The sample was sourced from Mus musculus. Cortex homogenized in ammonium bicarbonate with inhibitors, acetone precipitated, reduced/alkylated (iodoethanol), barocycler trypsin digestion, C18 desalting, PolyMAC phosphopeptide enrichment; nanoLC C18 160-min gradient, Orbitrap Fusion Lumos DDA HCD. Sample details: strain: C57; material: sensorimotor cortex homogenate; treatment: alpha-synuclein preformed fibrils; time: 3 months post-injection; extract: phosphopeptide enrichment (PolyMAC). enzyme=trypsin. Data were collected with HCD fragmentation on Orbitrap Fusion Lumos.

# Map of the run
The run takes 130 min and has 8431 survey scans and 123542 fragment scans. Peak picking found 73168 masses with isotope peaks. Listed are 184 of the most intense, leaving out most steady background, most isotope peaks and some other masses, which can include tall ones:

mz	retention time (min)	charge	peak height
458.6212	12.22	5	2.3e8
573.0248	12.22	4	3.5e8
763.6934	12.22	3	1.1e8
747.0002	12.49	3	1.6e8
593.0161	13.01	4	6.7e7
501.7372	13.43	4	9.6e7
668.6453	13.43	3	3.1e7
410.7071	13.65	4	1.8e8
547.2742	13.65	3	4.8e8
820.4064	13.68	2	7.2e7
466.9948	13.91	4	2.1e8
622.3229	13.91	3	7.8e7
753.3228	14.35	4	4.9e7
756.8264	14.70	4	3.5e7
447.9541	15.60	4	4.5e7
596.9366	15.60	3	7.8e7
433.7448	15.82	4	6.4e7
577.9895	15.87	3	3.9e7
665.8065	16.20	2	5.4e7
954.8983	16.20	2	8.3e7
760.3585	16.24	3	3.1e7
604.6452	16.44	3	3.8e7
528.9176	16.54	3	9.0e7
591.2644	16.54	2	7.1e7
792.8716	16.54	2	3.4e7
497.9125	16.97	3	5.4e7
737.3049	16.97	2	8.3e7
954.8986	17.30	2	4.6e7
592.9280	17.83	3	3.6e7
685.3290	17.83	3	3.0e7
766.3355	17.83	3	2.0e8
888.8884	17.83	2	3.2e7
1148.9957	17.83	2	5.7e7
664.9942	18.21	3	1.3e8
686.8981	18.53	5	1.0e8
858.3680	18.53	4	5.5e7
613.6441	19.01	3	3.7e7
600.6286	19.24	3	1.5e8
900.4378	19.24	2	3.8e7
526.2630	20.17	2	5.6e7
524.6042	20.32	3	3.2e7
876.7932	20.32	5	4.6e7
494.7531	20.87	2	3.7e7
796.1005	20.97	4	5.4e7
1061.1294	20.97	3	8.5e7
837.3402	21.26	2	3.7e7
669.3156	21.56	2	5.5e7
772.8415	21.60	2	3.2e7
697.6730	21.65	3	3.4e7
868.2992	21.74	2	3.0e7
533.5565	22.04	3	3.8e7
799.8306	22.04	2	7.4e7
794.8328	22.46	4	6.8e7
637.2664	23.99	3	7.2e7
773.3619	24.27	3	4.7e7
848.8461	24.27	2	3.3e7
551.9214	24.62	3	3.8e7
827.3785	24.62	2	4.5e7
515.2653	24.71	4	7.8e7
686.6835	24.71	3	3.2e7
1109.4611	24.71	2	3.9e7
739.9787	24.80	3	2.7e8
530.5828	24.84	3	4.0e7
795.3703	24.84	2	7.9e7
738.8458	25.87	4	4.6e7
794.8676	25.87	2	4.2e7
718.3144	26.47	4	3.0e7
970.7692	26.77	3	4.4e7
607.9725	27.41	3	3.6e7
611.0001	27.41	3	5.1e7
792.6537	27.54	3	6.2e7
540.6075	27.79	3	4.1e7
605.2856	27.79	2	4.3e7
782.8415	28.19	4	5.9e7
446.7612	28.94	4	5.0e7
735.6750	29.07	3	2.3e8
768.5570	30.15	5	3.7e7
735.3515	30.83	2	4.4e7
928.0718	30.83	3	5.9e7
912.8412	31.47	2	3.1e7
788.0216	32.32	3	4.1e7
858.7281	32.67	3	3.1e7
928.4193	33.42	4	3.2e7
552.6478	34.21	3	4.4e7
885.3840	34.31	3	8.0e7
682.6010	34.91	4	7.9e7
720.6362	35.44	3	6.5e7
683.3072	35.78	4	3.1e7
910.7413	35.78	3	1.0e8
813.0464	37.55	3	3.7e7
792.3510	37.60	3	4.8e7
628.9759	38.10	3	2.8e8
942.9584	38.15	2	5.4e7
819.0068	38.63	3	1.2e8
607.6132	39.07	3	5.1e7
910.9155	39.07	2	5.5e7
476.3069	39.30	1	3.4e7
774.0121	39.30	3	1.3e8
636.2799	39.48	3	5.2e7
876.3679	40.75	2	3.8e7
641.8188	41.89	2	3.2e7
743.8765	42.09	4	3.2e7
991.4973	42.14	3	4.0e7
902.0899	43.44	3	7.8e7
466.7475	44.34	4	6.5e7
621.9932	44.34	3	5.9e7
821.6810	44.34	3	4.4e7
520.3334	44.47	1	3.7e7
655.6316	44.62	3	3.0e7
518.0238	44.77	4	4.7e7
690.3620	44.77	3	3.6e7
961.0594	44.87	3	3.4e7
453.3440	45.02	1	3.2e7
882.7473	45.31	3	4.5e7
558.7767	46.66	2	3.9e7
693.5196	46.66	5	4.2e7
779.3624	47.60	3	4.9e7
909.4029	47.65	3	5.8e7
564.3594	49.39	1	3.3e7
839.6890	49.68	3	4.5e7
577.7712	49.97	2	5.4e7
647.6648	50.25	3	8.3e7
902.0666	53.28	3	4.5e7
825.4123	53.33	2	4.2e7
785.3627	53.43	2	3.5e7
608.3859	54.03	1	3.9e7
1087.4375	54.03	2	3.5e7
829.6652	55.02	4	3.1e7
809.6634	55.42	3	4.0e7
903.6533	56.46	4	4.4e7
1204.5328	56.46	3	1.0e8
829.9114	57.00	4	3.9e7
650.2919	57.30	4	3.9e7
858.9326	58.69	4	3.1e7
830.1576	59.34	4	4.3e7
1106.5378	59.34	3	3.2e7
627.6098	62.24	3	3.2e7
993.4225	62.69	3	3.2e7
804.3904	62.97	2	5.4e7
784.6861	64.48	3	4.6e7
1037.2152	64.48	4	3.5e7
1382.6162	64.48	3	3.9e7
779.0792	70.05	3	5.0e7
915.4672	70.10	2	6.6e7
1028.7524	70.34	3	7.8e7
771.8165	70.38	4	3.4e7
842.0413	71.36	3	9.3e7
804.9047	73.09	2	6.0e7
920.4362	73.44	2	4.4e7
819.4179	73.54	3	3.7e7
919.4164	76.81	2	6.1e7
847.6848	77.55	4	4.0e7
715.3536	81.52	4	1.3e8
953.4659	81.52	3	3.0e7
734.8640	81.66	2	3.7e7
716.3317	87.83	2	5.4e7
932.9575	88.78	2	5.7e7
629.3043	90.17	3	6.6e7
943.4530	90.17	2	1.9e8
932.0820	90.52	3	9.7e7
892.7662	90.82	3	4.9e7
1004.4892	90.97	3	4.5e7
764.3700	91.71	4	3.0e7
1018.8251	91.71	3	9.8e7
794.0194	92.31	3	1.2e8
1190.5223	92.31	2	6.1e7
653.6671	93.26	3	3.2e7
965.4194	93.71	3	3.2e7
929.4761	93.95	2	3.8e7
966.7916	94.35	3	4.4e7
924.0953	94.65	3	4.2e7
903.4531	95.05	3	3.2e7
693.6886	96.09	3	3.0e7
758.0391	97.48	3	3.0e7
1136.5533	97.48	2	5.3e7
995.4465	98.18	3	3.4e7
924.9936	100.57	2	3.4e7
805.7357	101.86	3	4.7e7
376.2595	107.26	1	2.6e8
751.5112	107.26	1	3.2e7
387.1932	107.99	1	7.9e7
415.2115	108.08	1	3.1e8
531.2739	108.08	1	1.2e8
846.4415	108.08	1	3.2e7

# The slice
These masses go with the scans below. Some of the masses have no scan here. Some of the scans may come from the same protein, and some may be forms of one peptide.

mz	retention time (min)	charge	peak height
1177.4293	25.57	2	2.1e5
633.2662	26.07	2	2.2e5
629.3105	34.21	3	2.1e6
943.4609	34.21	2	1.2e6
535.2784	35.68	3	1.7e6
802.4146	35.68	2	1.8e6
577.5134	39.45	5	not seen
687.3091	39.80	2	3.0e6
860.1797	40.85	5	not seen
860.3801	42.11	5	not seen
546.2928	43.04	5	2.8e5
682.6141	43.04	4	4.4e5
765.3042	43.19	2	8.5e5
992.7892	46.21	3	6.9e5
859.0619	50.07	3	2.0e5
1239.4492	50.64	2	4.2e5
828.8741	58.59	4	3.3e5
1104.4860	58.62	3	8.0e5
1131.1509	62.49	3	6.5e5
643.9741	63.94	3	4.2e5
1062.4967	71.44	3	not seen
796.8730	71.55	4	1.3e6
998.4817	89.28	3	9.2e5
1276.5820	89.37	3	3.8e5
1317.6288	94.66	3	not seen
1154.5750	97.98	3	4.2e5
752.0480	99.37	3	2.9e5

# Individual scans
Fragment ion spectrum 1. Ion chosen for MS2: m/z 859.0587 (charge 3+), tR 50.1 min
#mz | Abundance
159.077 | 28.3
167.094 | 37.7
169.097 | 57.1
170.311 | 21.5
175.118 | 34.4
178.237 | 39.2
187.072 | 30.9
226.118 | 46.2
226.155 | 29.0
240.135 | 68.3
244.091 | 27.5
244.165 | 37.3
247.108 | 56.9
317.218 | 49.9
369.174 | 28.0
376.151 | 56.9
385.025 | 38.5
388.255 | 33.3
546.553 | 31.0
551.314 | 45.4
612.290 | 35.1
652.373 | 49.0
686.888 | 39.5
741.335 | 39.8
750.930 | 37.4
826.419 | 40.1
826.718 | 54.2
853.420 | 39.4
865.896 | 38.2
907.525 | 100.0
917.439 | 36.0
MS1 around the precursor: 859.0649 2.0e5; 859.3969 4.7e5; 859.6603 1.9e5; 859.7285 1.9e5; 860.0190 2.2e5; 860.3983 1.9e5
Proposed peptides:
* (pyro)-QYTEDNDQKS(ph)PGNKGSLVYAGIK (90%)
Source protein: GATOR2 complex protein MIOS (Mios, Q8VE19)
Assignments: 247.108 (a2) | 317.218 (y3) | 376.151 (b3) | 388.255 (y4) | 551.314 (y5) | 652.373 (y13++) | 686.888 (y14-H3PO4++) | 750.930 (y15-H3PO4++) | 907.525 (y9)

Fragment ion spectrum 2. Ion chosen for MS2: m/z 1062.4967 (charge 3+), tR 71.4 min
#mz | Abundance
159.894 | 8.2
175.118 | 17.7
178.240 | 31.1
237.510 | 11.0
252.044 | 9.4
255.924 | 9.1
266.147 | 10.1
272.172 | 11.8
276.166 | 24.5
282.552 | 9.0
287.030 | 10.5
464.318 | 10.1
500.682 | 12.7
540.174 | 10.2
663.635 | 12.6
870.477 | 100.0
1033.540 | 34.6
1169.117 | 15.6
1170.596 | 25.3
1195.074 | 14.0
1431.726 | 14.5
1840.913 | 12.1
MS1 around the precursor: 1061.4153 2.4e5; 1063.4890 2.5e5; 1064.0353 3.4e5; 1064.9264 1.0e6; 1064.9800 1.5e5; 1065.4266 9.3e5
Proposed peptides:
* ISDLGNKTS(ph)PMSHSFANFHYPGVQNLSR via the M+1 peak (25%)
* ISDLGNKTSPMSHS(ph)FANFHYPGVQNLSR via the M+1 peak (10%)
* ISDLGNKTSPMS(ph)HSFANFHYPGVQNLSR via the M+1 peak (10%)
* IS(ph)DLGNKTSPMSHSFANFHYPGVQNLSR via the M+1 peak (10%)
* something else (45%)
Source protein: WD repeat-containing protein 47 (Wdr47, Q8CGF6), if the peptide is right
Assignments for the first candidate: 175.118 (y1) | 870.477 (y8) | 1033.540 (y9) | 1170.596 (y10) | 1431.726 (y12)

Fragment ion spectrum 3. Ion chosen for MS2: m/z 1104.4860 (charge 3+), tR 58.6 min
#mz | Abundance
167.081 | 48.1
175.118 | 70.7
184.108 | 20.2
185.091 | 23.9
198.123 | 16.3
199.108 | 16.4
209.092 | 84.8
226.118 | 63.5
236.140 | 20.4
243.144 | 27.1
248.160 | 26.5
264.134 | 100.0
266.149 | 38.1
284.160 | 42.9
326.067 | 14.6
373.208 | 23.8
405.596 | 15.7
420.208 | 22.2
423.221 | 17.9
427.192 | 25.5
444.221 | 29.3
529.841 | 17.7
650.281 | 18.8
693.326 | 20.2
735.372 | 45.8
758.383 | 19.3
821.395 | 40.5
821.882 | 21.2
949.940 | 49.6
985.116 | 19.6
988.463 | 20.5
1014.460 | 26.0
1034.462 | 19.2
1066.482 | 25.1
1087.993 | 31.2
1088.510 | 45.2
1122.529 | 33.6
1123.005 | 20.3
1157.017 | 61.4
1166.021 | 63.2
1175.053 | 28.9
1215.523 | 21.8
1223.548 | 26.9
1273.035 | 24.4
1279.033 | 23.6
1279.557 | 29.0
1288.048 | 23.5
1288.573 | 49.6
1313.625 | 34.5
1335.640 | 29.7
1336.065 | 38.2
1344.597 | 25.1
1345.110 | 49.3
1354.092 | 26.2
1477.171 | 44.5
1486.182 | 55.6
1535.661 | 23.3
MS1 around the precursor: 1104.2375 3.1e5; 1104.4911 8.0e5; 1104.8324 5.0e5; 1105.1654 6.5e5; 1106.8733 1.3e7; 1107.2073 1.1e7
Proposed peptides:
* NKPSVLEDSS(ph)FEGAEGDRPEVTESINPGDR (65%)
* NKPSVLEDS(ph)SFEGAEGDRPEVTESINPGDR (35%)
Source protein: Lysosomal-trafficking regulator (Lyst, P97412)
Assignments for the first candidate: 175.118 (y1) | 226.118 (b2-NH3) | 243.144 (b2) | 266.149 (int PSV-H2O) | 284.160 (int PSV) | 427.192 (y4-NH3) | 444.221 (y4) | 735.372 (y13++) | 758.383 (y7) | 821.395 (y15++) | 949.940 (y18++) | 988.463 (y9) | 1014.460 (y19++) | 1066.482 (y29+++) | 1087.993 (y20++) | 1166.021 (y22-H3PO4++) | 1223.548 (y23-H3PO4++) | 1288.048 (y24-H3PO4++) | 1313.625 (y12) | 1344.597 (y25-H3PO4++) | 1345.110 (y25-H3PO4++ isotope) | 1486.182 (y28-H3PO4++)

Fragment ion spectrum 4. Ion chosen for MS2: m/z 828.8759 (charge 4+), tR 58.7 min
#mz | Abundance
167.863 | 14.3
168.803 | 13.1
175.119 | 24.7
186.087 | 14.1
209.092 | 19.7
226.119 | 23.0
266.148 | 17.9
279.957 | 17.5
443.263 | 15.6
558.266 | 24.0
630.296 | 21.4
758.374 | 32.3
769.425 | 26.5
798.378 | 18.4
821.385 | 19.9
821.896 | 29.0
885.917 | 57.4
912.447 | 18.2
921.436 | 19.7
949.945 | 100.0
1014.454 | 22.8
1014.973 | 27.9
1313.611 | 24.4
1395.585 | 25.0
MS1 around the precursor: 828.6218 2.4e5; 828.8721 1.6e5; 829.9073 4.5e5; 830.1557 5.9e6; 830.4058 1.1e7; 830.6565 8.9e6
Proposed peptides:
* NKPS(ph)VLEDSSFEGAEGDRPEVTESINPGDR via the M+1 peak (45%)
* NKPSVLEDS(ph)SFEGAEGDRPEVTESINPGDR via the M+1 peak (25%)
* NKPSVLEDSS(ph)FEGAEGDRPEVTESINPGDR via the M+1 peak (20%)
Source protein: Lysosomal-trafficking regulator (Lyst, P97412)
Assignments for the first candidate: 175.119 (y1) | 226.119 (b2-NH3) | 558.266 (y5) | 758.374 (y7) | 821.385 (y15++) | 885.917 (y16++) | 912.447 (y17-H2O++) | 921.436 (y17++) | 949.945 (y18++) | 1014.454 (y19++) | 1313.611 (y12) | 1395.585 (b12-H2O)

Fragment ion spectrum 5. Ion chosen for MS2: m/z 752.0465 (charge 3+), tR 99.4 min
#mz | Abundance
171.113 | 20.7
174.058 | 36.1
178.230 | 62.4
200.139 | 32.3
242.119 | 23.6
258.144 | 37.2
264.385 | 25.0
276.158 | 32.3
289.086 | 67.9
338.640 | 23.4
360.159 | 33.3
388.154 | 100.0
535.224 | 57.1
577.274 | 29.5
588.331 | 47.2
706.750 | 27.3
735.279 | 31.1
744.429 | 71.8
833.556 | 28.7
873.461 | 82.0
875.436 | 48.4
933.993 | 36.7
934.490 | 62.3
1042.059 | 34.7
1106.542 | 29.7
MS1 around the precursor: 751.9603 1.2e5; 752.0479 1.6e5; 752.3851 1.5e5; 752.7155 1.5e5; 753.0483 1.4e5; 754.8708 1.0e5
Proposed peptides:
* (ac)-MDVFMKGLSMAKEGVVAAAEK (90%)
Source protein: Beta-synuclein (Sncb, Q91ZZ3)
Assignments: 171.113 (int GL) | 174.058 (b1) | 200.139 (int AK) | 258.144 (y2-H2O) | 276.158 (y2) | 289.086 (b2) | 360.159 (a3) | 388.154 (b3) | 535.224 (b4) | 588.331 (y6) | 744.429 (y8) | 873.461 (y9) | 933.993 (y18++) | 934.490 (y18++ isotope)

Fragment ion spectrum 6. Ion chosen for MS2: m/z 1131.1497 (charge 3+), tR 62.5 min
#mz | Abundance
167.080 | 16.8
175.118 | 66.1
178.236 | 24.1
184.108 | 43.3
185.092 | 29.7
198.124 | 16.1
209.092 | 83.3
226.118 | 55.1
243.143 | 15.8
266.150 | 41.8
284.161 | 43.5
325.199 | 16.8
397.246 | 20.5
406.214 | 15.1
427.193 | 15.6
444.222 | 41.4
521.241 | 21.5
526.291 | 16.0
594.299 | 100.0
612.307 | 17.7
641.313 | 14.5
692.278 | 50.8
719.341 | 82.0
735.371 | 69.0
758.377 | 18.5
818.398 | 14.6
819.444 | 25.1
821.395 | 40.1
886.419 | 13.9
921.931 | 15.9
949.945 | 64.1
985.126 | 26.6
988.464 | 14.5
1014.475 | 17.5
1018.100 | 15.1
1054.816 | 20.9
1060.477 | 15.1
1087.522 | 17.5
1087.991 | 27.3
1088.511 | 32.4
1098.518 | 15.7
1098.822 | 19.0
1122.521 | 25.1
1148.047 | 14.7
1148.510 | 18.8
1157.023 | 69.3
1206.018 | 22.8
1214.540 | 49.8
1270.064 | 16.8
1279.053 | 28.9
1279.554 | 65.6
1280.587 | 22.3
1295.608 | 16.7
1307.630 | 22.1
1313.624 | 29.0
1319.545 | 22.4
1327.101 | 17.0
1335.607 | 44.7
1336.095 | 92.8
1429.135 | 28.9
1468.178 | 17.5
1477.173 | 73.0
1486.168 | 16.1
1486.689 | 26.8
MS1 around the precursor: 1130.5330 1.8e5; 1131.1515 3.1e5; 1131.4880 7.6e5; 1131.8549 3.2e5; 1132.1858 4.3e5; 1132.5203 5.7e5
Proposed peptides:
* NKPSVLEDS(ph)S(ph)FEGAEGDRPEVTESINPGDR (65%)
* NKPS(ph)VLEDSS(ph)FEGAEGDRPEVTESINPGDR (20%)
* NKPS(ph)VLEDS(ph)SFEGAEGDRPEVTESINPGDR (10%)
Source protein: Lysosomal-trafficking regulator (Lyst, P97412)
Assignments for the first candidate: 175.118 (y1) | 226.118 (b2-NH3) | 243.143 (b2) | 266.150 (int PSV-H2O) | 284.161 (int PSV) | 397.246 (int PSVL) | 427.193 (y4-NH3) | 444.222 (y4) | 526.291 (b5) | 641.313 (int PSVLED) | 735.371 (y13++) | 758.377 (y7) | 821.395 (y15++) | 949.945 (y18++) | 988.464 (y9) | 1014.475 (y19++) | 1087.522 (y10) | 1087.991 (y20++) | 1122.521 (y21-H3PO4++) | 1206.018 (y22-H3PO4++) | 1295.608 (y12-H2O) | 1313.624 (y12)

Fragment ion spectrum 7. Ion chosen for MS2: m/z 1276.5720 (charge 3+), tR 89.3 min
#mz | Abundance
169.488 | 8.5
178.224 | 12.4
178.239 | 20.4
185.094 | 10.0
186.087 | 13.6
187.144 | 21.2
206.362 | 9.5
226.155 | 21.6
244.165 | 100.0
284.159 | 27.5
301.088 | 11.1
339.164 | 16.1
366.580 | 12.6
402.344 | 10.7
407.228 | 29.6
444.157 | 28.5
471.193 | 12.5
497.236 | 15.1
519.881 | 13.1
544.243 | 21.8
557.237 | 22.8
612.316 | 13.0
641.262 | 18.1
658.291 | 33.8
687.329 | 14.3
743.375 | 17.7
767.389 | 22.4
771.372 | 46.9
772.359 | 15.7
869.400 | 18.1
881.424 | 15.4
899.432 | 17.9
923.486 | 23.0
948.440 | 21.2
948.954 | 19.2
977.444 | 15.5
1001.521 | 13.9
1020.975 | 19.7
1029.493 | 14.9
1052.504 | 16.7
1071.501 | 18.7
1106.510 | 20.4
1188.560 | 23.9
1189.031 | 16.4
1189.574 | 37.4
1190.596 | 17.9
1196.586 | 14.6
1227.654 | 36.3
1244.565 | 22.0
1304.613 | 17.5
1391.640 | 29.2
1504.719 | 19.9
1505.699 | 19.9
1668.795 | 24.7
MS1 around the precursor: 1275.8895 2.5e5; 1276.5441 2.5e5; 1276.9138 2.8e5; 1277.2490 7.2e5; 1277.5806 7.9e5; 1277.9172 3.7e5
Proposed peptides:
* TLS(ph)MENIQSLNAAYATSGPMYLSDHEGVASTTYPK (55%)
* T(ph)LSMENIQSLNAAYATSGPMYLSDHEGVASTTYPK (35%)
Source protein: ERC protein 2 (Erc2, Q6PH08)
Assignments for the first candidate: 186.087 (int NA) | 187.144 (a2) | 226.155 (y2-H2O) | 244.165 (y2) | 284.159 (b3-H3PO4) | 407.228 (y3) | 544.243 (b5-H3PO4) | 658.291 (b6-H3PO4) | 767.389 (y7) | 771.372 (b7-H3PO4) | 899.432 (b8-H3PO4) | 923.486 (y9) | 948.440 (y17++) | 1106.510 (y21++) | 1189.574 (y11) | 1304.613 (y12) | 1391.640 (y13) | 1504.719 (y14)

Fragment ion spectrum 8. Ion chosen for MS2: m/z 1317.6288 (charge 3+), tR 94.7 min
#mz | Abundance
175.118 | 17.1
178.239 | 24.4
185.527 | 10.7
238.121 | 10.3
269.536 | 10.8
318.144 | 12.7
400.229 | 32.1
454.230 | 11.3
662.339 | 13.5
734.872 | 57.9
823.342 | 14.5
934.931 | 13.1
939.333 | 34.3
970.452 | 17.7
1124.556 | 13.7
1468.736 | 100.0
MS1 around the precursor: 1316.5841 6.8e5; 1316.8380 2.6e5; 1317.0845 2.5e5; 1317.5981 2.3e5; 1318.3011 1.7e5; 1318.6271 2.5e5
Proposed peptides:
* HS(ph)SSGGQAFPSPGFLVISPSAFTAAPPEGTSSSNIVPQR via the M+1 peak (20%)
* HSSS(ph)GGQAFPSPGFLVISPSAFTAAPPEGTSSSNIVPQR via the M+1 peak (20%)
* HSS(ph)SGGQAFPSPGFLVISPSAFTAAPPEGTSSSNIVPQR via the M+1 peak (20%)
* something else (40%)
Source protein: Lysosomal-trafficking regulator (Lyst, P97412), if the peptide is right
Assignments for the first candidate: 175.118 (y1) | 400.229 (y3) | 734.872 (y14++) | 939.333 (b9) | 1468.736 (y14)

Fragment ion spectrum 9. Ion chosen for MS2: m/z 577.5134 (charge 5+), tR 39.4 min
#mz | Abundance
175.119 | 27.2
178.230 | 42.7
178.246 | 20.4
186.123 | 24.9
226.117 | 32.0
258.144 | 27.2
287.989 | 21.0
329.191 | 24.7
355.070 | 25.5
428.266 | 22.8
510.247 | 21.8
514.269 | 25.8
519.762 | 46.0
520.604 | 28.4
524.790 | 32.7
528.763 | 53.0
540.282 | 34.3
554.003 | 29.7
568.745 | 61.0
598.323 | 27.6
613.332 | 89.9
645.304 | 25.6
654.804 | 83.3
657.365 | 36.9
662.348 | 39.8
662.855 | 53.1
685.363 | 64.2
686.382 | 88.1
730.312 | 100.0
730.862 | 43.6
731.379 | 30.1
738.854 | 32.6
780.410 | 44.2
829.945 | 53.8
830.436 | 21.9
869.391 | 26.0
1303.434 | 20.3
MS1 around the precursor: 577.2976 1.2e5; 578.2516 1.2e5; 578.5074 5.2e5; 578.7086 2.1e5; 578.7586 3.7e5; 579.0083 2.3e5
Proposed peptides:
* RATVQGAQHVFQHVVPQEGKPVTNQK (90%)
Source protein: Bleomycin hydrolase (Blmh, Q8R016)
Assignments: 258.144 (y2-NH3) | 329.191 (b3) | 428.266 (b4) | 520.604 (b14+++) | 524.790 (b10++) | 598.323 (b11++) | 613.332 (b6) | 662.348 (b12++) | 662.855 (y12++) | 686.382 (y6) | 780.410 (b14++) | 829.945 (b15++)

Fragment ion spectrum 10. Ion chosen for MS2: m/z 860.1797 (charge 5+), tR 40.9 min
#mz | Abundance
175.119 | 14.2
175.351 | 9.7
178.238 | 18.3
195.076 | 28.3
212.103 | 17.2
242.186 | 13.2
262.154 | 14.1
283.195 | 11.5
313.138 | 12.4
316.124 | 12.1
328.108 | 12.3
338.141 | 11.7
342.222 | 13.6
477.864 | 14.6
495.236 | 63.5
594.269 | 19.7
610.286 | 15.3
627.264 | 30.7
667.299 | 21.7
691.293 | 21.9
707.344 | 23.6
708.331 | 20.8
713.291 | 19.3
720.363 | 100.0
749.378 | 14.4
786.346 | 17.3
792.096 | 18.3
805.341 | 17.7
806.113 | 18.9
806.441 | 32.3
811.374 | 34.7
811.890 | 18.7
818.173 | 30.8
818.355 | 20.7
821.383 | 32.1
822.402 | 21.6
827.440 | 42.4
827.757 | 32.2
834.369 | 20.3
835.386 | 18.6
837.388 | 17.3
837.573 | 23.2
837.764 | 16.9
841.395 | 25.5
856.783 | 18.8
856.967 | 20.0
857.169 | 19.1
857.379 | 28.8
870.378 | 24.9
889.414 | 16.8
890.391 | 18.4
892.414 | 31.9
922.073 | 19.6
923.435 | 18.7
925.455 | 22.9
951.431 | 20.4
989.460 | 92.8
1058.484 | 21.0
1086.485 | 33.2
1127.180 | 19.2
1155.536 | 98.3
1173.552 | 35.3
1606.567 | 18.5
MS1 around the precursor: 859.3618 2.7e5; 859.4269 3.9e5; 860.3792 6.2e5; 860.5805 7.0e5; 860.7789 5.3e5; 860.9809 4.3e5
Proposed peptides:
* NPGSTNHIPFHEDS(ph)PC(cam)GSQNSSEHSVIKPSPGDSSGNLSR (25%)
* NPGSTNHIPFHEDSPC(cam)GSQNSSEHSVIKPS(ph)PGDSSGNLSR (15%)
* something else (60%)
Source protein: WD repeat-containing protein 47 (Wdr47, Q8CGF6), if the peptide is right
Assignments for the first candidate: 175.119 (y1) | 195.076 (b2-NH3) | 212.103 (b2) | 242.186 (int IK) | 262.154 (y2) | 338.141 (b4-H2O) | 495.236 (y10++) | 720.363 (y7) | 818.355 (y8-NH3) | 821.383 (b8) | 835.386 (y8) | 856.783 (p-NH3^5) | 892.414 (y9) | 925.455 (y18-NH3++) | 989.460 (y10) | 1058.484 (y11-H2O) | 1155.536 (y12-H2O) | 1173.552 (y12)

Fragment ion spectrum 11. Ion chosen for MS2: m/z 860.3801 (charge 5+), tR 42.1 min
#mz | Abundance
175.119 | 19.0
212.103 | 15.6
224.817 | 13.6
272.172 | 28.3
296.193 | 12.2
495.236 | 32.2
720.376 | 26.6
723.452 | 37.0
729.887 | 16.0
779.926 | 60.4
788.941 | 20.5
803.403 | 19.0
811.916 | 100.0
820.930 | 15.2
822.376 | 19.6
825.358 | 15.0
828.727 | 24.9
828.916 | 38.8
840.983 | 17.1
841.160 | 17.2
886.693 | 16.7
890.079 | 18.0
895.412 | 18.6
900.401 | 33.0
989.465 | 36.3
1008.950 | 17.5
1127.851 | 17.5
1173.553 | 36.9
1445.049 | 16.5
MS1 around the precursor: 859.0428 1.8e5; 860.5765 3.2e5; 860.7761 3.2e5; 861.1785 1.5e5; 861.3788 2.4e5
Proposed peptides:
* NPGSTNHIPFHEDS(ph)PC(cam)GSQNSSEHSVIKPSPGDSSGNLSR via the M+1 peak (25%)
* NPGS(ph)TNHIPFHEDSPC(cam)GSQNSSEHSVIKPSPGDSSGNLSR via the M+1 peak (10%)
* NPGSTNHIPFHEDSPC(cam)GSQNSSEHS(ph)VIKPSPGDSSGNLSR via the M+1 peak (5%)
* NPGSTNHIPFHEDSPC(cam)GSQNSS(ph)EHSVIKPSPGDSSGNLSR via the M+1 peak (5%)
* something else (55%)
Source protein: WD repeat-containing protein 47 (Wdr47, Q8CGF6), if the peptide is right
Assignments for the first candidate: 175.119 (y1) | 212.103 (b2) | 495.236 (y10++) | 895.412 (y26+++) | 989.465 (y10) | 1173.553 (y12)

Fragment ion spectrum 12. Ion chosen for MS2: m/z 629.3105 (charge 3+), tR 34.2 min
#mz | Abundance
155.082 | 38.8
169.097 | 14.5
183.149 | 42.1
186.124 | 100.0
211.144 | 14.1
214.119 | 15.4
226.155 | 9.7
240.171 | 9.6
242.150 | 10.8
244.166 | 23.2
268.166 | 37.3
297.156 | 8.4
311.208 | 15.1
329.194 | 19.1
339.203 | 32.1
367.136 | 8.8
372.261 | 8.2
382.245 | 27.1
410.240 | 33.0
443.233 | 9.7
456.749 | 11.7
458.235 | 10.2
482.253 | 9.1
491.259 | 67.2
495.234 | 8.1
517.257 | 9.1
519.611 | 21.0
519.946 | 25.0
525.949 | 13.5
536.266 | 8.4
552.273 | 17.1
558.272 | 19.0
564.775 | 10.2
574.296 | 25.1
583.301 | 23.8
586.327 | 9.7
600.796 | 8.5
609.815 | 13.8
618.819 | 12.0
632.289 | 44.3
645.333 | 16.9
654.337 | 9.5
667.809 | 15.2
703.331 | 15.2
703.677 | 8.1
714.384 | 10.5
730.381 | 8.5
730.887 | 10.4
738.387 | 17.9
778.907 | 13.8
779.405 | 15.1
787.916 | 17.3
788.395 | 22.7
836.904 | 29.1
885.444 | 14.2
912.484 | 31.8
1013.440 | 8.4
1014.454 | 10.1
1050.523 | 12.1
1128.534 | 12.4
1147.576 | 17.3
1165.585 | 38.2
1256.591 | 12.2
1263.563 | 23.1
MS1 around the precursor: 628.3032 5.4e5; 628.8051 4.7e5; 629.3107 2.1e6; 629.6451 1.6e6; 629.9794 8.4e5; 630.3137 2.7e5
Proposed peptides:
* NVPGLAAPSS(ph)PTQKEGPR (95%)
Source protein: Serine/threonine-protein phosphatase 6 regulatory subunit 2 (Ppp6r2, Q8R3Q2)
Assignments: 155.082 (int PG) | 169.097 (int AP) | 186.124 (a2) | 214.119 (b2) | 242.150 (int GLA) | 268.166 (int PGL) | 329.194 (y3) | 339.203 (int PGLA) | 410.240 (int PGLAA) | 456.749 (y8++) | 458.235 (y4) | 491.259 (y9-H3PO4++) | 558.272 (y16+++) | 583.301 (y11-H3PO4++) | 586.327 (y5) | 618.819 (y12-H3PO4++) | 632.289 (y11++) | 654.337 (y13-H3PO4++) | 667.809 (y12++) | 703.331 (y13++) | 714.384 (y6) | 730.381 (b15-H3PO4++) | 730.887 (b15-H3PO4++ isotope) | 787.916 (y16-H3PO4++) | 788.395 (y15++) | 836.904 (y16++) | 912.484 (y8) | 1165.585 (y11-H3PO4) | 1263.563 (y11)

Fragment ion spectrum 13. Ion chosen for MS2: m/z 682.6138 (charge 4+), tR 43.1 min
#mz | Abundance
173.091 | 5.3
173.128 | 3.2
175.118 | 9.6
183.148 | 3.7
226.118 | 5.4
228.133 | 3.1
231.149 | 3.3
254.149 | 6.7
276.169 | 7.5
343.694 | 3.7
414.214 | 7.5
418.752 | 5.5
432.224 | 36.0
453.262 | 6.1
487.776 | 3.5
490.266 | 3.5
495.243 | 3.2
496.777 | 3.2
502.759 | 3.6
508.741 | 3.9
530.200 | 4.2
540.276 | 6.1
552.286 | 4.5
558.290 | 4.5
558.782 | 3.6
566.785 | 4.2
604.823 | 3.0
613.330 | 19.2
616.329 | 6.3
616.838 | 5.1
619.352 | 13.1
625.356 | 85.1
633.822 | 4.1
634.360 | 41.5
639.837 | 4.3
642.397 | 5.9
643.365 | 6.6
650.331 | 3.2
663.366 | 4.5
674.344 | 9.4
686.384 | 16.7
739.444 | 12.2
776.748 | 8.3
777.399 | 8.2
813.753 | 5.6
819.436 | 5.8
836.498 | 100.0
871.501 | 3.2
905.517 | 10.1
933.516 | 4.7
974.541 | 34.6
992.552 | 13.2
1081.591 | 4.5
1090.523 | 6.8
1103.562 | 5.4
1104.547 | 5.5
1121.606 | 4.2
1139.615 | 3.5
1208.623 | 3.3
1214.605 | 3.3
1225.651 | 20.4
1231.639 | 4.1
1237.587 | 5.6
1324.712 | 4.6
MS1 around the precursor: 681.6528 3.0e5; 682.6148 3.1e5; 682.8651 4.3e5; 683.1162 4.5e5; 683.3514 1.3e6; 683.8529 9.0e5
Proposed peptides:
* ATVQGAQHVFQHVVPQEGKPVTNQK (90%)
Source protein: Bleomycin hydrolase (Blmh, Q8R016)
Assignments: 173.091 (b2) | 254.149 (b3-H2O) | 343.694 (y6++) | 490.266 (y4) | 604.823 (y11-NH3++) | 613.330 (y11++) | 686.384 (y6) | 776.748 (y21+++) | 819.436 (y22+++) | 871.501 (y8) | 1208.623 (y11-NH3) | 1225.651 (y11) | 1324.712 (y12)

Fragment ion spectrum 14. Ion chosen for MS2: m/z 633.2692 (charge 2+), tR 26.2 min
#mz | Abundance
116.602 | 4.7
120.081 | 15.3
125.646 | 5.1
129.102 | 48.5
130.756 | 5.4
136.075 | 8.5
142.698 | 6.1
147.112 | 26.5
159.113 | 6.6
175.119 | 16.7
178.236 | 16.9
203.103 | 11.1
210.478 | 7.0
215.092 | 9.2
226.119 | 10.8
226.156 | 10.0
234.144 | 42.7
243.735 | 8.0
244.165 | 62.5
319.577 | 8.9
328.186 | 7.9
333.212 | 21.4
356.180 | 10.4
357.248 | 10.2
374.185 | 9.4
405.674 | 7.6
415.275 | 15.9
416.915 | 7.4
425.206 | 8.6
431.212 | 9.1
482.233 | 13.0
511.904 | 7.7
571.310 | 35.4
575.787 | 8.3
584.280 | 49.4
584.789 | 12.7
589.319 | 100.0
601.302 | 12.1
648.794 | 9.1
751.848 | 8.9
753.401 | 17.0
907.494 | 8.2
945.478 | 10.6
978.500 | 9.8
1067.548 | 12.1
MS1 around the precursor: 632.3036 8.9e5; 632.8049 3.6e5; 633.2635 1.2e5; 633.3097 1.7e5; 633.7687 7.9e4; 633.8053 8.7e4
Proposed peptides:
* KY(ph)ESEESVSK (20%)
* KYES(ph)EESVSK (20%)
* KYESEES(ph)VSK (10%)
* something else (50%)
Source protein: Lysosomal-trafficking regulator (Lyst, P97412), if the peptide is right
Assignments for the first candidate: 129.102 (y1-H2O) | 136.075 (imm(Y)) | 147.112 (y1) | 234.144 (y2) | 333.212 (y3) | 374.185 (y7-H2O++) | 584.280 (p-H3PO4++)

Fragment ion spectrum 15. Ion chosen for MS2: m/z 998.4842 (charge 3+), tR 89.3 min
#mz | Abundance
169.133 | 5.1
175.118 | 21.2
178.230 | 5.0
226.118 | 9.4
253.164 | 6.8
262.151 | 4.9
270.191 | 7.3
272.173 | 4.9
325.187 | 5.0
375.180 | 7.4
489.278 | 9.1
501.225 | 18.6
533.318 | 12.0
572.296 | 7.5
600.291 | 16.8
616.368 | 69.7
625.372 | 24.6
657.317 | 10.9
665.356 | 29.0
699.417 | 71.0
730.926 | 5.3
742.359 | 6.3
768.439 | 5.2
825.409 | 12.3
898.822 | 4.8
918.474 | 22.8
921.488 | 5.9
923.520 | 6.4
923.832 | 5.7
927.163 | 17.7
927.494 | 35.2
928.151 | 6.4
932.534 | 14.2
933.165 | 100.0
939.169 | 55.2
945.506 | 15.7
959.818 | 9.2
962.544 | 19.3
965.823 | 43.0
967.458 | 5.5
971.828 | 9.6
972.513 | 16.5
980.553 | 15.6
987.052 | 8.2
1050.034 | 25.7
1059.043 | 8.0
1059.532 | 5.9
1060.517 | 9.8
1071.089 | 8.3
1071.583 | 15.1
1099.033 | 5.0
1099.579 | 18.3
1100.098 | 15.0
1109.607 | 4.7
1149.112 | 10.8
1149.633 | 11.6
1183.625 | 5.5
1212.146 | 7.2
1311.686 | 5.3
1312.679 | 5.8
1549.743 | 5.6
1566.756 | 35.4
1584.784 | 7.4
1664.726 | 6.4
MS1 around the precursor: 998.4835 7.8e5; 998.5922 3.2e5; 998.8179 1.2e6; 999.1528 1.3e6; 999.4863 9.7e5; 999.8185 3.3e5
Proposed peptides:
* MSRGS(ph)VGPAPSLSELDLRPPS(ph)PINLSR (80%)
* MS(ph)RGSVGPAPSLSELDLRPPS(ph)PINLSR (5%)
Source protein: Proline-rich transmembrane protein 3 (Prrt3, Q6PE13)
Assignments for the first candidate: 175.118 (y1) | 226.118 (int GPA) | 262.151 (y2) | 270.191 (int LR) | 325.187 (int PIN) | 375.180 (b3) | 489.278 (y4) | 501.225 (b5-H3PO4) | 600.291 (b6-H3PO4) | 616.368 (y11-H3PO4++) | 657.317 (b7-H3PO4) | 665.356 (y11++) | 699.417 (y6) | 768.439 (y7-H3PO4) | 825.409 (b9-H3PO4) | 918.474 (b18-H3PO4++) | 962.544 (y9-H3PO4) | 965.823 (p-H3PO4+++) | 967.458 (b18++) | 987.052 (y18-H3PO4++) | 1060.517 (y9) | 1071.089 (y20-H3PO4++) | 1071.583 (y20-H3PO4++ isotope) | 1099.033 (b21-H3PO4++) | 1311.686 (y11-H2O) | 1312.679 (y11-NH3) | 1566.756 (b16-H3PO4) | 1664.726 (b16)

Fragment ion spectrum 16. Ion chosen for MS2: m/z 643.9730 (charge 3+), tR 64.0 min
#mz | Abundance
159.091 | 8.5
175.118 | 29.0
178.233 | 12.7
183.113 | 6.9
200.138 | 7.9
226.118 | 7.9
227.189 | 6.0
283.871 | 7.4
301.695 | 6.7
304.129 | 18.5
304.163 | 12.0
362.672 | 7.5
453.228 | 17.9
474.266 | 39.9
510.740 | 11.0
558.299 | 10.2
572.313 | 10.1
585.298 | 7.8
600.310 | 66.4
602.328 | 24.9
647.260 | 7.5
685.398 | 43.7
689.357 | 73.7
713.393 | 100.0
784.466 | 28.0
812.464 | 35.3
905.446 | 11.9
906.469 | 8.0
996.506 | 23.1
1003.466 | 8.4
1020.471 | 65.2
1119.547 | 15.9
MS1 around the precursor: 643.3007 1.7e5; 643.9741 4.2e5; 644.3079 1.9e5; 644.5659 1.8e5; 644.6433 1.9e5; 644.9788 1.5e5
Proposed peptides:
* RVGTEGLVDS(ph)FSQGLER (98%)
Source protein: Serine/threonine-protein phosphatase 6 regulatory subunit 2 (Ppp6r2, Q8R3Q2)
Assignments: 175.118 (y1) | 304.163 (y2) | 453.228 (y8-H3PO4++) | 474.266 (y4) | 510.740 (y9-H3PO4++) | 572.313 (a6) | 585.298 (y5-NH3) | 600.310 (b6) | 602.328 (y5) | 685.398 (a7) | 689.357 (y6) | 713.393 (b7) | 784.466 (a8) | 812.464 (b8) | 905.446 (y8-H3PO4) | 996.506 (b10-H3PO4) | 1020.471 (y9-H3PO4) | 1119.547 (y10-H3PO4)

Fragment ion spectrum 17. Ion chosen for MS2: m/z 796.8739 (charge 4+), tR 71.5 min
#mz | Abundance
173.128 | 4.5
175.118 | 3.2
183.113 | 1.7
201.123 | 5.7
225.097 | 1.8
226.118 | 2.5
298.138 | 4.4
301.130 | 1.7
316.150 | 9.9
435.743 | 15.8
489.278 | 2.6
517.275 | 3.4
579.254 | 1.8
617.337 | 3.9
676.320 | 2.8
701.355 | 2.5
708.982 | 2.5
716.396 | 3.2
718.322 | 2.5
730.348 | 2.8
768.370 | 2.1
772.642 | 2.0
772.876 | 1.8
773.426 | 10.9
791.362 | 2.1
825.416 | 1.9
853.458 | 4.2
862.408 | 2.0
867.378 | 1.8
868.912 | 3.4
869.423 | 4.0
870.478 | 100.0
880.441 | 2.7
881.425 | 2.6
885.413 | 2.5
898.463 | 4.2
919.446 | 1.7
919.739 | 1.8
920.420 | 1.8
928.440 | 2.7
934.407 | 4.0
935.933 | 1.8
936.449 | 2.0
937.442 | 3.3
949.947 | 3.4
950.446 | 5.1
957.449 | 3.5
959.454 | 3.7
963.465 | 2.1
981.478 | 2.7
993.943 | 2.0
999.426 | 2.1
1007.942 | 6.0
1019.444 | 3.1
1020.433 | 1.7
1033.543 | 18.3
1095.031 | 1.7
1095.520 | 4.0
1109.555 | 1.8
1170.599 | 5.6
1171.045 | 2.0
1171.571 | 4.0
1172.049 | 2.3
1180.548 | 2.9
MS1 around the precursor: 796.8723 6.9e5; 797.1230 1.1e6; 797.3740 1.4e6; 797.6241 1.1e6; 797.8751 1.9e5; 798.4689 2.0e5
Proposed peptides:
* ISDLGNKTS(ph)PMSHSFANFHYPGVQNLSR (75%)
* ISDLGNKT(ph)SPMSHSFANFHYPGVQNLSR (10%)
* ISDLGNKTSPMSHS(ph)FANFHYPGVQNLSR (5%)
Source protein: WD repeat-containing protein 47 (Wdr47, Q8CGF6)
Assignments for the first candidate: 173.128 (a2) | 175.118 (y1) | 183.113 (b2-H2O) | 201.123 (b2) | 225.097 (int SH) | 298.138 (b3-H2O) | 301.130 (int HY) | 316.150 (b3) | 435.743 (y8++) | 489.278 (y4) | 517.275 (y9++) | 617.337 (y5) | 716.396 (y6) | 730.348 (y19+++) | 773.426 (y7) | 825.416 (y14++) | 853.458 (y8-NH3) | 862.408 (y22+++) | 870.478 (y8) | 885.413 (b17-H3PO4++) | 898.463 (b9-H3PO4) | 934.407 (b17++) | 999.426 (b18-NH3++) | 1007.942 (b18++) | 1033.543 (y9) | 1095.031 (y19++) | 1170.599 (y10)

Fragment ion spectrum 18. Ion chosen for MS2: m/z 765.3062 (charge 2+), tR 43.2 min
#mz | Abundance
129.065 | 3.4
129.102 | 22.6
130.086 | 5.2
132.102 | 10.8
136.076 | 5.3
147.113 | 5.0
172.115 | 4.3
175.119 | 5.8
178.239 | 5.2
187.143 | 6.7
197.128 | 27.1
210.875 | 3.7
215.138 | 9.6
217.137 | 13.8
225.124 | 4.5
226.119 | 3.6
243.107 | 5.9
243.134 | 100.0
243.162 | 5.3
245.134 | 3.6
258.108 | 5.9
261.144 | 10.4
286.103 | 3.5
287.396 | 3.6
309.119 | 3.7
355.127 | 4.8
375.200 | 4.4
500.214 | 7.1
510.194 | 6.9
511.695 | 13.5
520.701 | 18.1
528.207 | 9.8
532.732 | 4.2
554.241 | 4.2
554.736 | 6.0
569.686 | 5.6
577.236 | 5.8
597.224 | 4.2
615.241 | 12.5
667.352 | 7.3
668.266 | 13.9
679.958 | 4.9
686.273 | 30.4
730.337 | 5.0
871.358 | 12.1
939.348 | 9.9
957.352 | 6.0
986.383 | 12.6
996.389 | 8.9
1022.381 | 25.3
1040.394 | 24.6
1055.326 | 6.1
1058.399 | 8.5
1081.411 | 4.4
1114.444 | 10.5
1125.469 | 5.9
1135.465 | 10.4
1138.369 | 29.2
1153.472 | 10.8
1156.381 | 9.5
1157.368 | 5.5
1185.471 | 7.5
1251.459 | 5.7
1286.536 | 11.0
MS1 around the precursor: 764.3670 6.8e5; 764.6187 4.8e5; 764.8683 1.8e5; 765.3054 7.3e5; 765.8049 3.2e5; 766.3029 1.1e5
Proposed peptides:
* SSESHSAS(ph)SDTIEL (65%)
* SSESHSASS(ph)DTIEL (30%)
Source protein: Proline-rich transmembrane protein 3 (Prrt3, Q6PE13)
Assignments for the first candidate: 132.102 (y1) | 187.143 (int TI-CO) | 197.128 (int TI-H2O) | 215.138 (int TI) | 243.134 (y2-H2O) | 261.144 (y2) | 286.103 (b3-H2O) | 510.194 (b5-H2O) | 528.207 (b5) | 569.686 (b11-H2O++) | 597.224 (b6-H2O) | 615.241 (b6) | 668.266 (b7-H2O) | 686.273 (b7) | 957.352 (b10-H3PO4) | 1055.326 (b10) | 1058.399 (b11-H3PO4) | 1138.369 (b11-H2O) | 1156.381 (b11) | 1251.459 (b12-H2O)
Likely co-fragmented peptide: MLTAQDMSYDEAR [z=2] - 175.119 (y1) | 245.134 (b2) | 375.200 (y3) | 871.358 (y7) | 986.383 (y8) | 1114.444 (y9) | 1286.536 (y11)

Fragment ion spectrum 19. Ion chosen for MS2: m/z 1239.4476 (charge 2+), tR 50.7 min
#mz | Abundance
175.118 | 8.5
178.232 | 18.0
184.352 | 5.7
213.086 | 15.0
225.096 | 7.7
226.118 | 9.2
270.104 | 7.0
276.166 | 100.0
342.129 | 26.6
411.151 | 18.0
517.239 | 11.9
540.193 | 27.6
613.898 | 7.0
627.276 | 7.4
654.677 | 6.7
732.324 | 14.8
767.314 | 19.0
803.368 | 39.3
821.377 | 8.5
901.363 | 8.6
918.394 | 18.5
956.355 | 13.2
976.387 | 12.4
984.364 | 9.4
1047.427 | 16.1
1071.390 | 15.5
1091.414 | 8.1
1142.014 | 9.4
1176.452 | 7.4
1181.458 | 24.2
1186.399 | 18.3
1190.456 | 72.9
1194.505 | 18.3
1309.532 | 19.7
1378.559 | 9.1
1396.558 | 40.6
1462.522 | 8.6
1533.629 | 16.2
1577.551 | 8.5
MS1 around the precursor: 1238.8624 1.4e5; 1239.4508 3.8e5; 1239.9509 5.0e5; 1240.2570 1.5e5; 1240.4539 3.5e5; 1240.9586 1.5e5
Proposed peptides:
* (pyro)-QSPDEFC(cam)HSDFEDASQGS(ph)DTR (75%)
* (pyro)-QSPDEFC(cam)HSDFEDAS(ph)QGSDTR (20%)
Source protein: BTB/POZ domain-containing protein KCTD16 (Kctd16, Q5DTY9)
Assignments for the first candidate: 175.118 (y1) | 213.086 (int PD) | 225.096 (int HS) | 276.166 (y2) | 342.129 (int PDE) | 411.151 (b4) | 517.239 (y5-H3PO4) | 540.193 (b5) | 732.324 (y7-H3PO4) | 767.314 (y14-H3PO4++) | 803.368 (y8-H3PO4) | 918.394 (y9-H3PO4) | 956.355 (a8) | 984.364 (b8) | 1047.427 (y10-H3PO4) | 1071.390 (b9) | 1091.414 (y19-H3PO4++) | 1186.399 (b10) | 1190.456 (p-H3PO4++) | 1194.505 (y11-H3PO4) | 1309.532 (y12-H3PO4) | 1396.558 (y13-H3PO4) | 1462.522 (b12) | 1533.629 (y14-H3PO4) | 1577.551 (b13)

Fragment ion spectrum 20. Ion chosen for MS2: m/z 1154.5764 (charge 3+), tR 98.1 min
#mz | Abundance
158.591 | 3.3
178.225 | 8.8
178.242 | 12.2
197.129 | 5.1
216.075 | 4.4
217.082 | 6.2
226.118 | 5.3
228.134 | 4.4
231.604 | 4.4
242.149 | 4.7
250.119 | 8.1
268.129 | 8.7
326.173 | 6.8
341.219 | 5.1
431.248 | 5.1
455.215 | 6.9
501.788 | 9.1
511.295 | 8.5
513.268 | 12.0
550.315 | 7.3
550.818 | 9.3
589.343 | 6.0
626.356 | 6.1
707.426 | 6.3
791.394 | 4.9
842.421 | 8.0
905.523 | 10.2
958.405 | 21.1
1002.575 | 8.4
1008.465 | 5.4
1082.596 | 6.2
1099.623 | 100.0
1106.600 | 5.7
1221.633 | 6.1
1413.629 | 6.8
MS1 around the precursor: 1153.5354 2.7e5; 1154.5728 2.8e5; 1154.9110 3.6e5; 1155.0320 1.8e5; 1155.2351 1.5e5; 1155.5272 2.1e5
Proposed peptides:
* HGLS(ph)SVDS(ph)LPLDELPSTVQLLPPPTPVPAPAR via the M+1 peak (15%)
* HGLSS(ph)VDS(ph)LPLDELPSTVQLLPPPTPVPAPAR via the M+1 peak (10%)
* HGLS(ph)S(ph)VDSLPLDELPSTVQLLPPPTPVPAPAR via the M+1 peak (10%)
* HGLS(ph)SVDSLPLDELPS(ph)TVQLLPPPTPVPAPAR via the M+1 peak (5%)
* something else (60%)
Source protein: Proline-rich transmembrane protein 3 (Prrt3, Q6PE13), if the peptide is right
Assignments for the first candidate: 197.129 (int PV) | 228.134 (int VQ) | 242.149 (int QL) | 326.173 (int PLD) | 341.219 (int VQL) | 455.215 (int PLDE) | 501.788 (y10++) | 511.295 (y5) | 513.268 (int PSTVQ) | 550.315 (y11++) | 550.818 (y11++ isotope) | 707.426 (y7) | 905.523 (y9) | 958.405 (b9-H3PO4) | 1002.575 (y10) | 1082.596 (y11-NH3) | 1099.623 (y11)

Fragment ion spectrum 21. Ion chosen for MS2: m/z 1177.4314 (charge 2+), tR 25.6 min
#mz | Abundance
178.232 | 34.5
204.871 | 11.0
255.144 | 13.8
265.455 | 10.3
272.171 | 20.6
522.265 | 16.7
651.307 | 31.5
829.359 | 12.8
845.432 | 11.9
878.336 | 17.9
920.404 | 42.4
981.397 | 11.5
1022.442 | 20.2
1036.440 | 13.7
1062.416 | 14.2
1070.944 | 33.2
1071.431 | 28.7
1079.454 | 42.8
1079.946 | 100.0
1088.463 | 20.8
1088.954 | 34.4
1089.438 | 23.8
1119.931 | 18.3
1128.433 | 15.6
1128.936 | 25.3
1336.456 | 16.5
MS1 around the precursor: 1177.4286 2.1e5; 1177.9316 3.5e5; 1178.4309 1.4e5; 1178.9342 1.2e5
Proposed peptides:
* DVGTEPRS(ph)DDDS(ph)PGDESYPR (60%)
* DVGT(ph)EPRSDDDS(ph)PGDESYPR (30%)
Source protein: Lysosomal-trafficking regulator (Lyst, P97412)
Assignments for the first candidate: 255.144 (y2-NH3) | 272.171 (y2) | 522.265 (y4) | 651.307 (y5) | 920.404 (y8) | 1128.433 (p-H3PO4++) | 1128.936 (p-H3PO4++ isotope) | 1336.456 (b12-H3PO4)

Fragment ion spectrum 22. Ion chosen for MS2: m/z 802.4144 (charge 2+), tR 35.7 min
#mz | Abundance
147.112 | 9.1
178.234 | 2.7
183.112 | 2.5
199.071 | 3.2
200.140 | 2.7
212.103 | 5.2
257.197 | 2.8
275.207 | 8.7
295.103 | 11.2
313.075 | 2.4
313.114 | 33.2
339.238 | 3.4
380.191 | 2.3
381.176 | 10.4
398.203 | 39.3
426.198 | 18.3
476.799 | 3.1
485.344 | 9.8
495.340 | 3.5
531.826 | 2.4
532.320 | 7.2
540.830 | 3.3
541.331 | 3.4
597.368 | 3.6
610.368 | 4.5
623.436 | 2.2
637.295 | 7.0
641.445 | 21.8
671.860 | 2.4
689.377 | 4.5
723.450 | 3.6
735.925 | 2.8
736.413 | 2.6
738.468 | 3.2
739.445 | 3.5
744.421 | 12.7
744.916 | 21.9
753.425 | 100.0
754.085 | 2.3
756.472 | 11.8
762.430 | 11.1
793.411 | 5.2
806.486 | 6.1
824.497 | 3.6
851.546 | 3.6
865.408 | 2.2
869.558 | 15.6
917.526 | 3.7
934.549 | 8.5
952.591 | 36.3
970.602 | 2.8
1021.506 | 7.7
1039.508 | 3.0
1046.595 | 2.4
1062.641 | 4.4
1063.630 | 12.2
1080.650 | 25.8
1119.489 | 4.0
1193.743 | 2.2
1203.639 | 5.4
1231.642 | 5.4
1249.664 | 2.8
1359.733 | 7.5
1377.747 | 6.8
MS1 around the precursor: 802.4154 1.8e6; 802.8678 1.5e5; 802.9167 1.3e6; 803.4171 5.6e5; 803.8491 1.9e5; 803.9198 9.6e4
Proposed peptides:
* (pyro)-QSNIQT(ph)LDRPIKK (99%)
Source protein: BTB/POZ domain-containing protein KCTD16 (Kctd16, Q5DTY9)
Assignments: 147.112 (y1) | 199.071 (b2) | 257.197 (y2-H2O) | 275.207 (y2) | 295.103 (b3-H2O) | 313.114 (b3) | 339.238 (int PIK) | 398.203 (a4) | 426.198 (b4) | 476.799 (y8-H3PO4++) | 485.344 (y4) | 495.340 (int RPIK) | 540.830 (y9-H3PO4++) | 541.331 (y9-H3PO4++ isotope) | 597.368 (y10-H3PO4++) | 637.295 (b6-H3PO4) | 641.445 (y5) | 738.468 (y6-H2O) | 739.445 (y6-NH3) | 753.425 (p-H3PO4++) | 756.472 (y6) | 793.411 (p-H2O++) | 851.546 (y7-H2O) | 865.408 (b8-H3PO4) | 869.558 (y7) | 952.591 (y8-H3PO4) | 1021.506 (b9-H3PO4) | 1080.650 (y9-H3PO4) | 1119.489 (b9) | 1193.743 (y10-H3PO4) | 1231.642 (b11-H3PO4) | 1359.733 (b12-H3PO4)

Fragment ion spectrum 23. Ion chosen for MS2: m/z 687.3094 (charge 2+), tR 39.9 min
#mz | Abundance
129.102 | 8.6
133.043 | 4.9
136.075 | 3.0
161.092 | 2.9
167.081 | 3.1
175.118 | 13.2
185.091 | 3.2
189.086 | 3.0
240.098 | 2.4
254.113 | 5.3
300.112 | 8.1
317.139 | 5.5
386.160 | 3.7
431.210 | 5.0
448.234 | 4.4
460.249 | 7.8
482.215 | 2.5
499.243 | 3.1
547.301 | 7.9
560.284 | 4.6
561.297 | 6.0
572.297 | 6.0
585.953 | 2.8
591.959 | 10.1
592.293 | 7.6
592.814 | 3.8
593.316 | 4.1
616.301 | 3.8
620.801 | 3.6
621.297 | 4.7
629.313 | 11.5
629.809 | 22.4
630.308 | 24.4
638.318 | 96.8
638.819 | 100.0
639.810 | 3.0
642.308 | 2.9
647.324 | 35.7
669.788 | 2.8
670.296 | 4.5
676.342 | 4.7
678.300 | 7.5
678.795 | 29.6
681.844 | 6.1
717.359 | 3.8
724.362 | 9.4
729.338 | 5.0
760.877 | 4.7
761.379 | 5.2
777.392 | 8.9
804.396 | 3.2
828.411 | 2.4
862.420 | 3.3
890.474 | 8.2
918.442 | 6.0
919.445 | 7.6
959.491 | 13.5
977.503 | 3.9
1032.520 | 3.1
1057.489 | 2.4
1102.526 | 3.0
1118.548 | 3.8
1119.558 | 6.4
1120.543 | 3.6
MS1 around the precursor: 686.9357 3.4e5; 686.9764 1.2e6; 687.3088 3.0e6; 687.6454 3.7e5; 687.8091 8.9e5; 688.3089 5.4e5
Proposed peptides:
* C(cam)RS(ph)LTEVC(cam)LR (99%)
Source protein: Proline-rich transmembrane protein 3 (Prrt3, Q6PE13)
Assignments: 133.043 (a1) | 175.118 (y1) | 300.112 (b2-NH3) | 317.139 (b2) | 386.160 (b3-H3PO4) | 431.210 (y3-NH3) | 448.234 (y3) | 499.243 (b4-H3PO4) | 547.301 (y4) | 638.318 (p-H3PO4++) | 638.819 (p-H3PO4++ isotope) | 676.342 (y5) | 678.300 (p-H2O++) | 678.795 (p-NH3++) | 729.338 (b6-H3PO4) | 777.392 (y6) | 828.411 (b7-H3PO4) | 890.474 (y7) | 959.491 (y8-H3PO4)

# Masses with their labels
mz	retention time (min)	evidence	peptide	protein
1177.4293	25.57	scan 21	DVGTEPRS(ph)DDDS(ph)PGDESYPR (site uncertain)	Lyst
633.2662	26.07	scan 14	KY(ph)ESEESVSK (only a guess)	Lyst, if the peptide is right
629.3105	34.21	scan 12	NVPGLAAPSS(ph)PTQKEGPR	Ppp6r2
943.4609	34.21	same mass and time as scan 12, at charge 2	NVPGLAAPSS(ph)PTQKEGPR	Ppp6r2
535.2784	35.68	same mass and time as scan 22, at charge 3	(pyro)-QSNIQT(ph)LDRPIKK	Kctd16
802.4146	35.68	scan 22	(pyro)-QSNIQT(ph)LDRPIKK	Kctd16
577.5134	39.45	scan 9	RATVQGAQHVFQHVVPQEGKPVTNQK	Blmh
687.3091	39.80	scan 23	C(cam)RS(ph)LTEVC(cam)LR	Prrt3
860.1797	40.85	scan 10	NPGSTNHIPFHEDS(ph)PC(cam)GSQNSSEHSVIKPSPGDSSGNLSR (only a guess)	Wdr47, if the peptide is right
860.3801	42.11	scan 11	NPGSTNHIPFHEDS(ph)PC(cam)GSQNSSEHSVIKPSPGDSSGNLSR via the M+1 peak (only a guess)	Wdr47, if the peptide is right
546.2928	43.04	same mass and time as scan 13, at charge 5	ATVQGAQHVFQHVVPQEGKPVTNQK	Blmh
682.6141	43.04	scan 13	ATVQGAQHVFQHVVPQEGKPVTNQK	Blmh
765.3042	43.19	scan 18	SSESHSAS(ph)SDTIEL (site uncertain)	Prrt3
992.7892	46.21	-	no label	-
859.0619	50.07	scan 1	(pyro)-QYTEDNDQKS(ph)PGNKGSLVYAGIK	Mios
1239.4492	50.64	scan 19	(pyro)-QSPDEFC(cam)HSDFEDASQGS(ph)DTR (site uncertain)	Kctd16
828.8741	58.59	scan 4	NKPS(ph)VLEDSSFEGAEGDRPEVTESINPGDR via the M+1 peak (site uncertain)	Lyst
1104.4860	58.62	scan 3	NKPSVLEDSS(ph)FEGAEGDRPEVTESINPGDR (site uncertain)	Lyst
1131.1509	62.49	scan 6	NKPSVLEDS(ph)S(ph)FEGAEGDRPEVTESINPGDR (site uncertain)	Lyst
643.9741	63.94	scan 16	RVGTEGLVDS(ph)FSQGLER	Ppp6r2
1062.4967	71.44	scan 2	ISDLGNKTS(ph)PMSHSFANFHYPGVQNLSR via the M+1 peak (only a guess)	Wdr47, if the peptide is right
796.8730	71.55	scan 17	ISDLGNKTS(ph)PMSHSFANFHYPGVQNLSR (site uncertain)	Wdr47
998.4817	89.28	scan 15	MSRGS(ph)VGPAPSLSELDLRPPS(ph)PINLSR (site uncertain)	Prrt3
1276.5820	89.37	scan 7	TLS(ph)MENIQSLNAAYATSGPMYLSDHEGVASTTYPK (site uncertain)	Erc2
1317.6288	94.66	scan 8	HS(ph)SSGGQAFPSPGFLVISPSAFTAAPPEGTSSSNIVPQR via the M+1 peak (only a guess)	Lyst, if the peptide is right
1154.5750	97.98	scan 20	HGLS(ph)SVDS(ph)LPLDELPSTVQLLPPPTPVPAPAR via the M+1 peak (only a guess)	Prrt3, if the peptide is right
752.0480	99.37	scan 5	(ac)-MDVFMKGLSMAKEGVVAAAEK	Sncb

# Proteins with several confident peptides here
- Scans 3, 4, 6 and 21: 2 peptides of Lysosomal-trafficking regulator (Lyst, P97412). These scans cover residues 1495-1524 and 2196-2215 of its 3788 residues. Scans 8 and 14 may belong here too.
- Scans 9 and 13: 2 peptides of Bleomycin hydrolase (Blmh, Q8R016). These scans cover residues 43-68 of its 455 residues.
- Scans 12 and 16: 2 peptides of Serine/threonine-protein phosphatase 6 regulatory subunit 2 (Ppp6r2, Q8R3Q2). These scans cover residues 280-296 and 661-678 of its 923 residues.
- Scans 15, 18 and 23: 3 peptides of Proline-rich transmembrane protein 3 (Prrt3, Q6PE13). These scans cover residues 779-805, 863-872 and 958-971 of its 971 residues. Scan 20 may belong here too.
- Scans 19 and 22: 2 peptides of BTB/POZ domain-containing protein KCTD16 (Kctd16, Q5DTY9). These scans cover residues 129-149 and 335-347 of its 427 residues.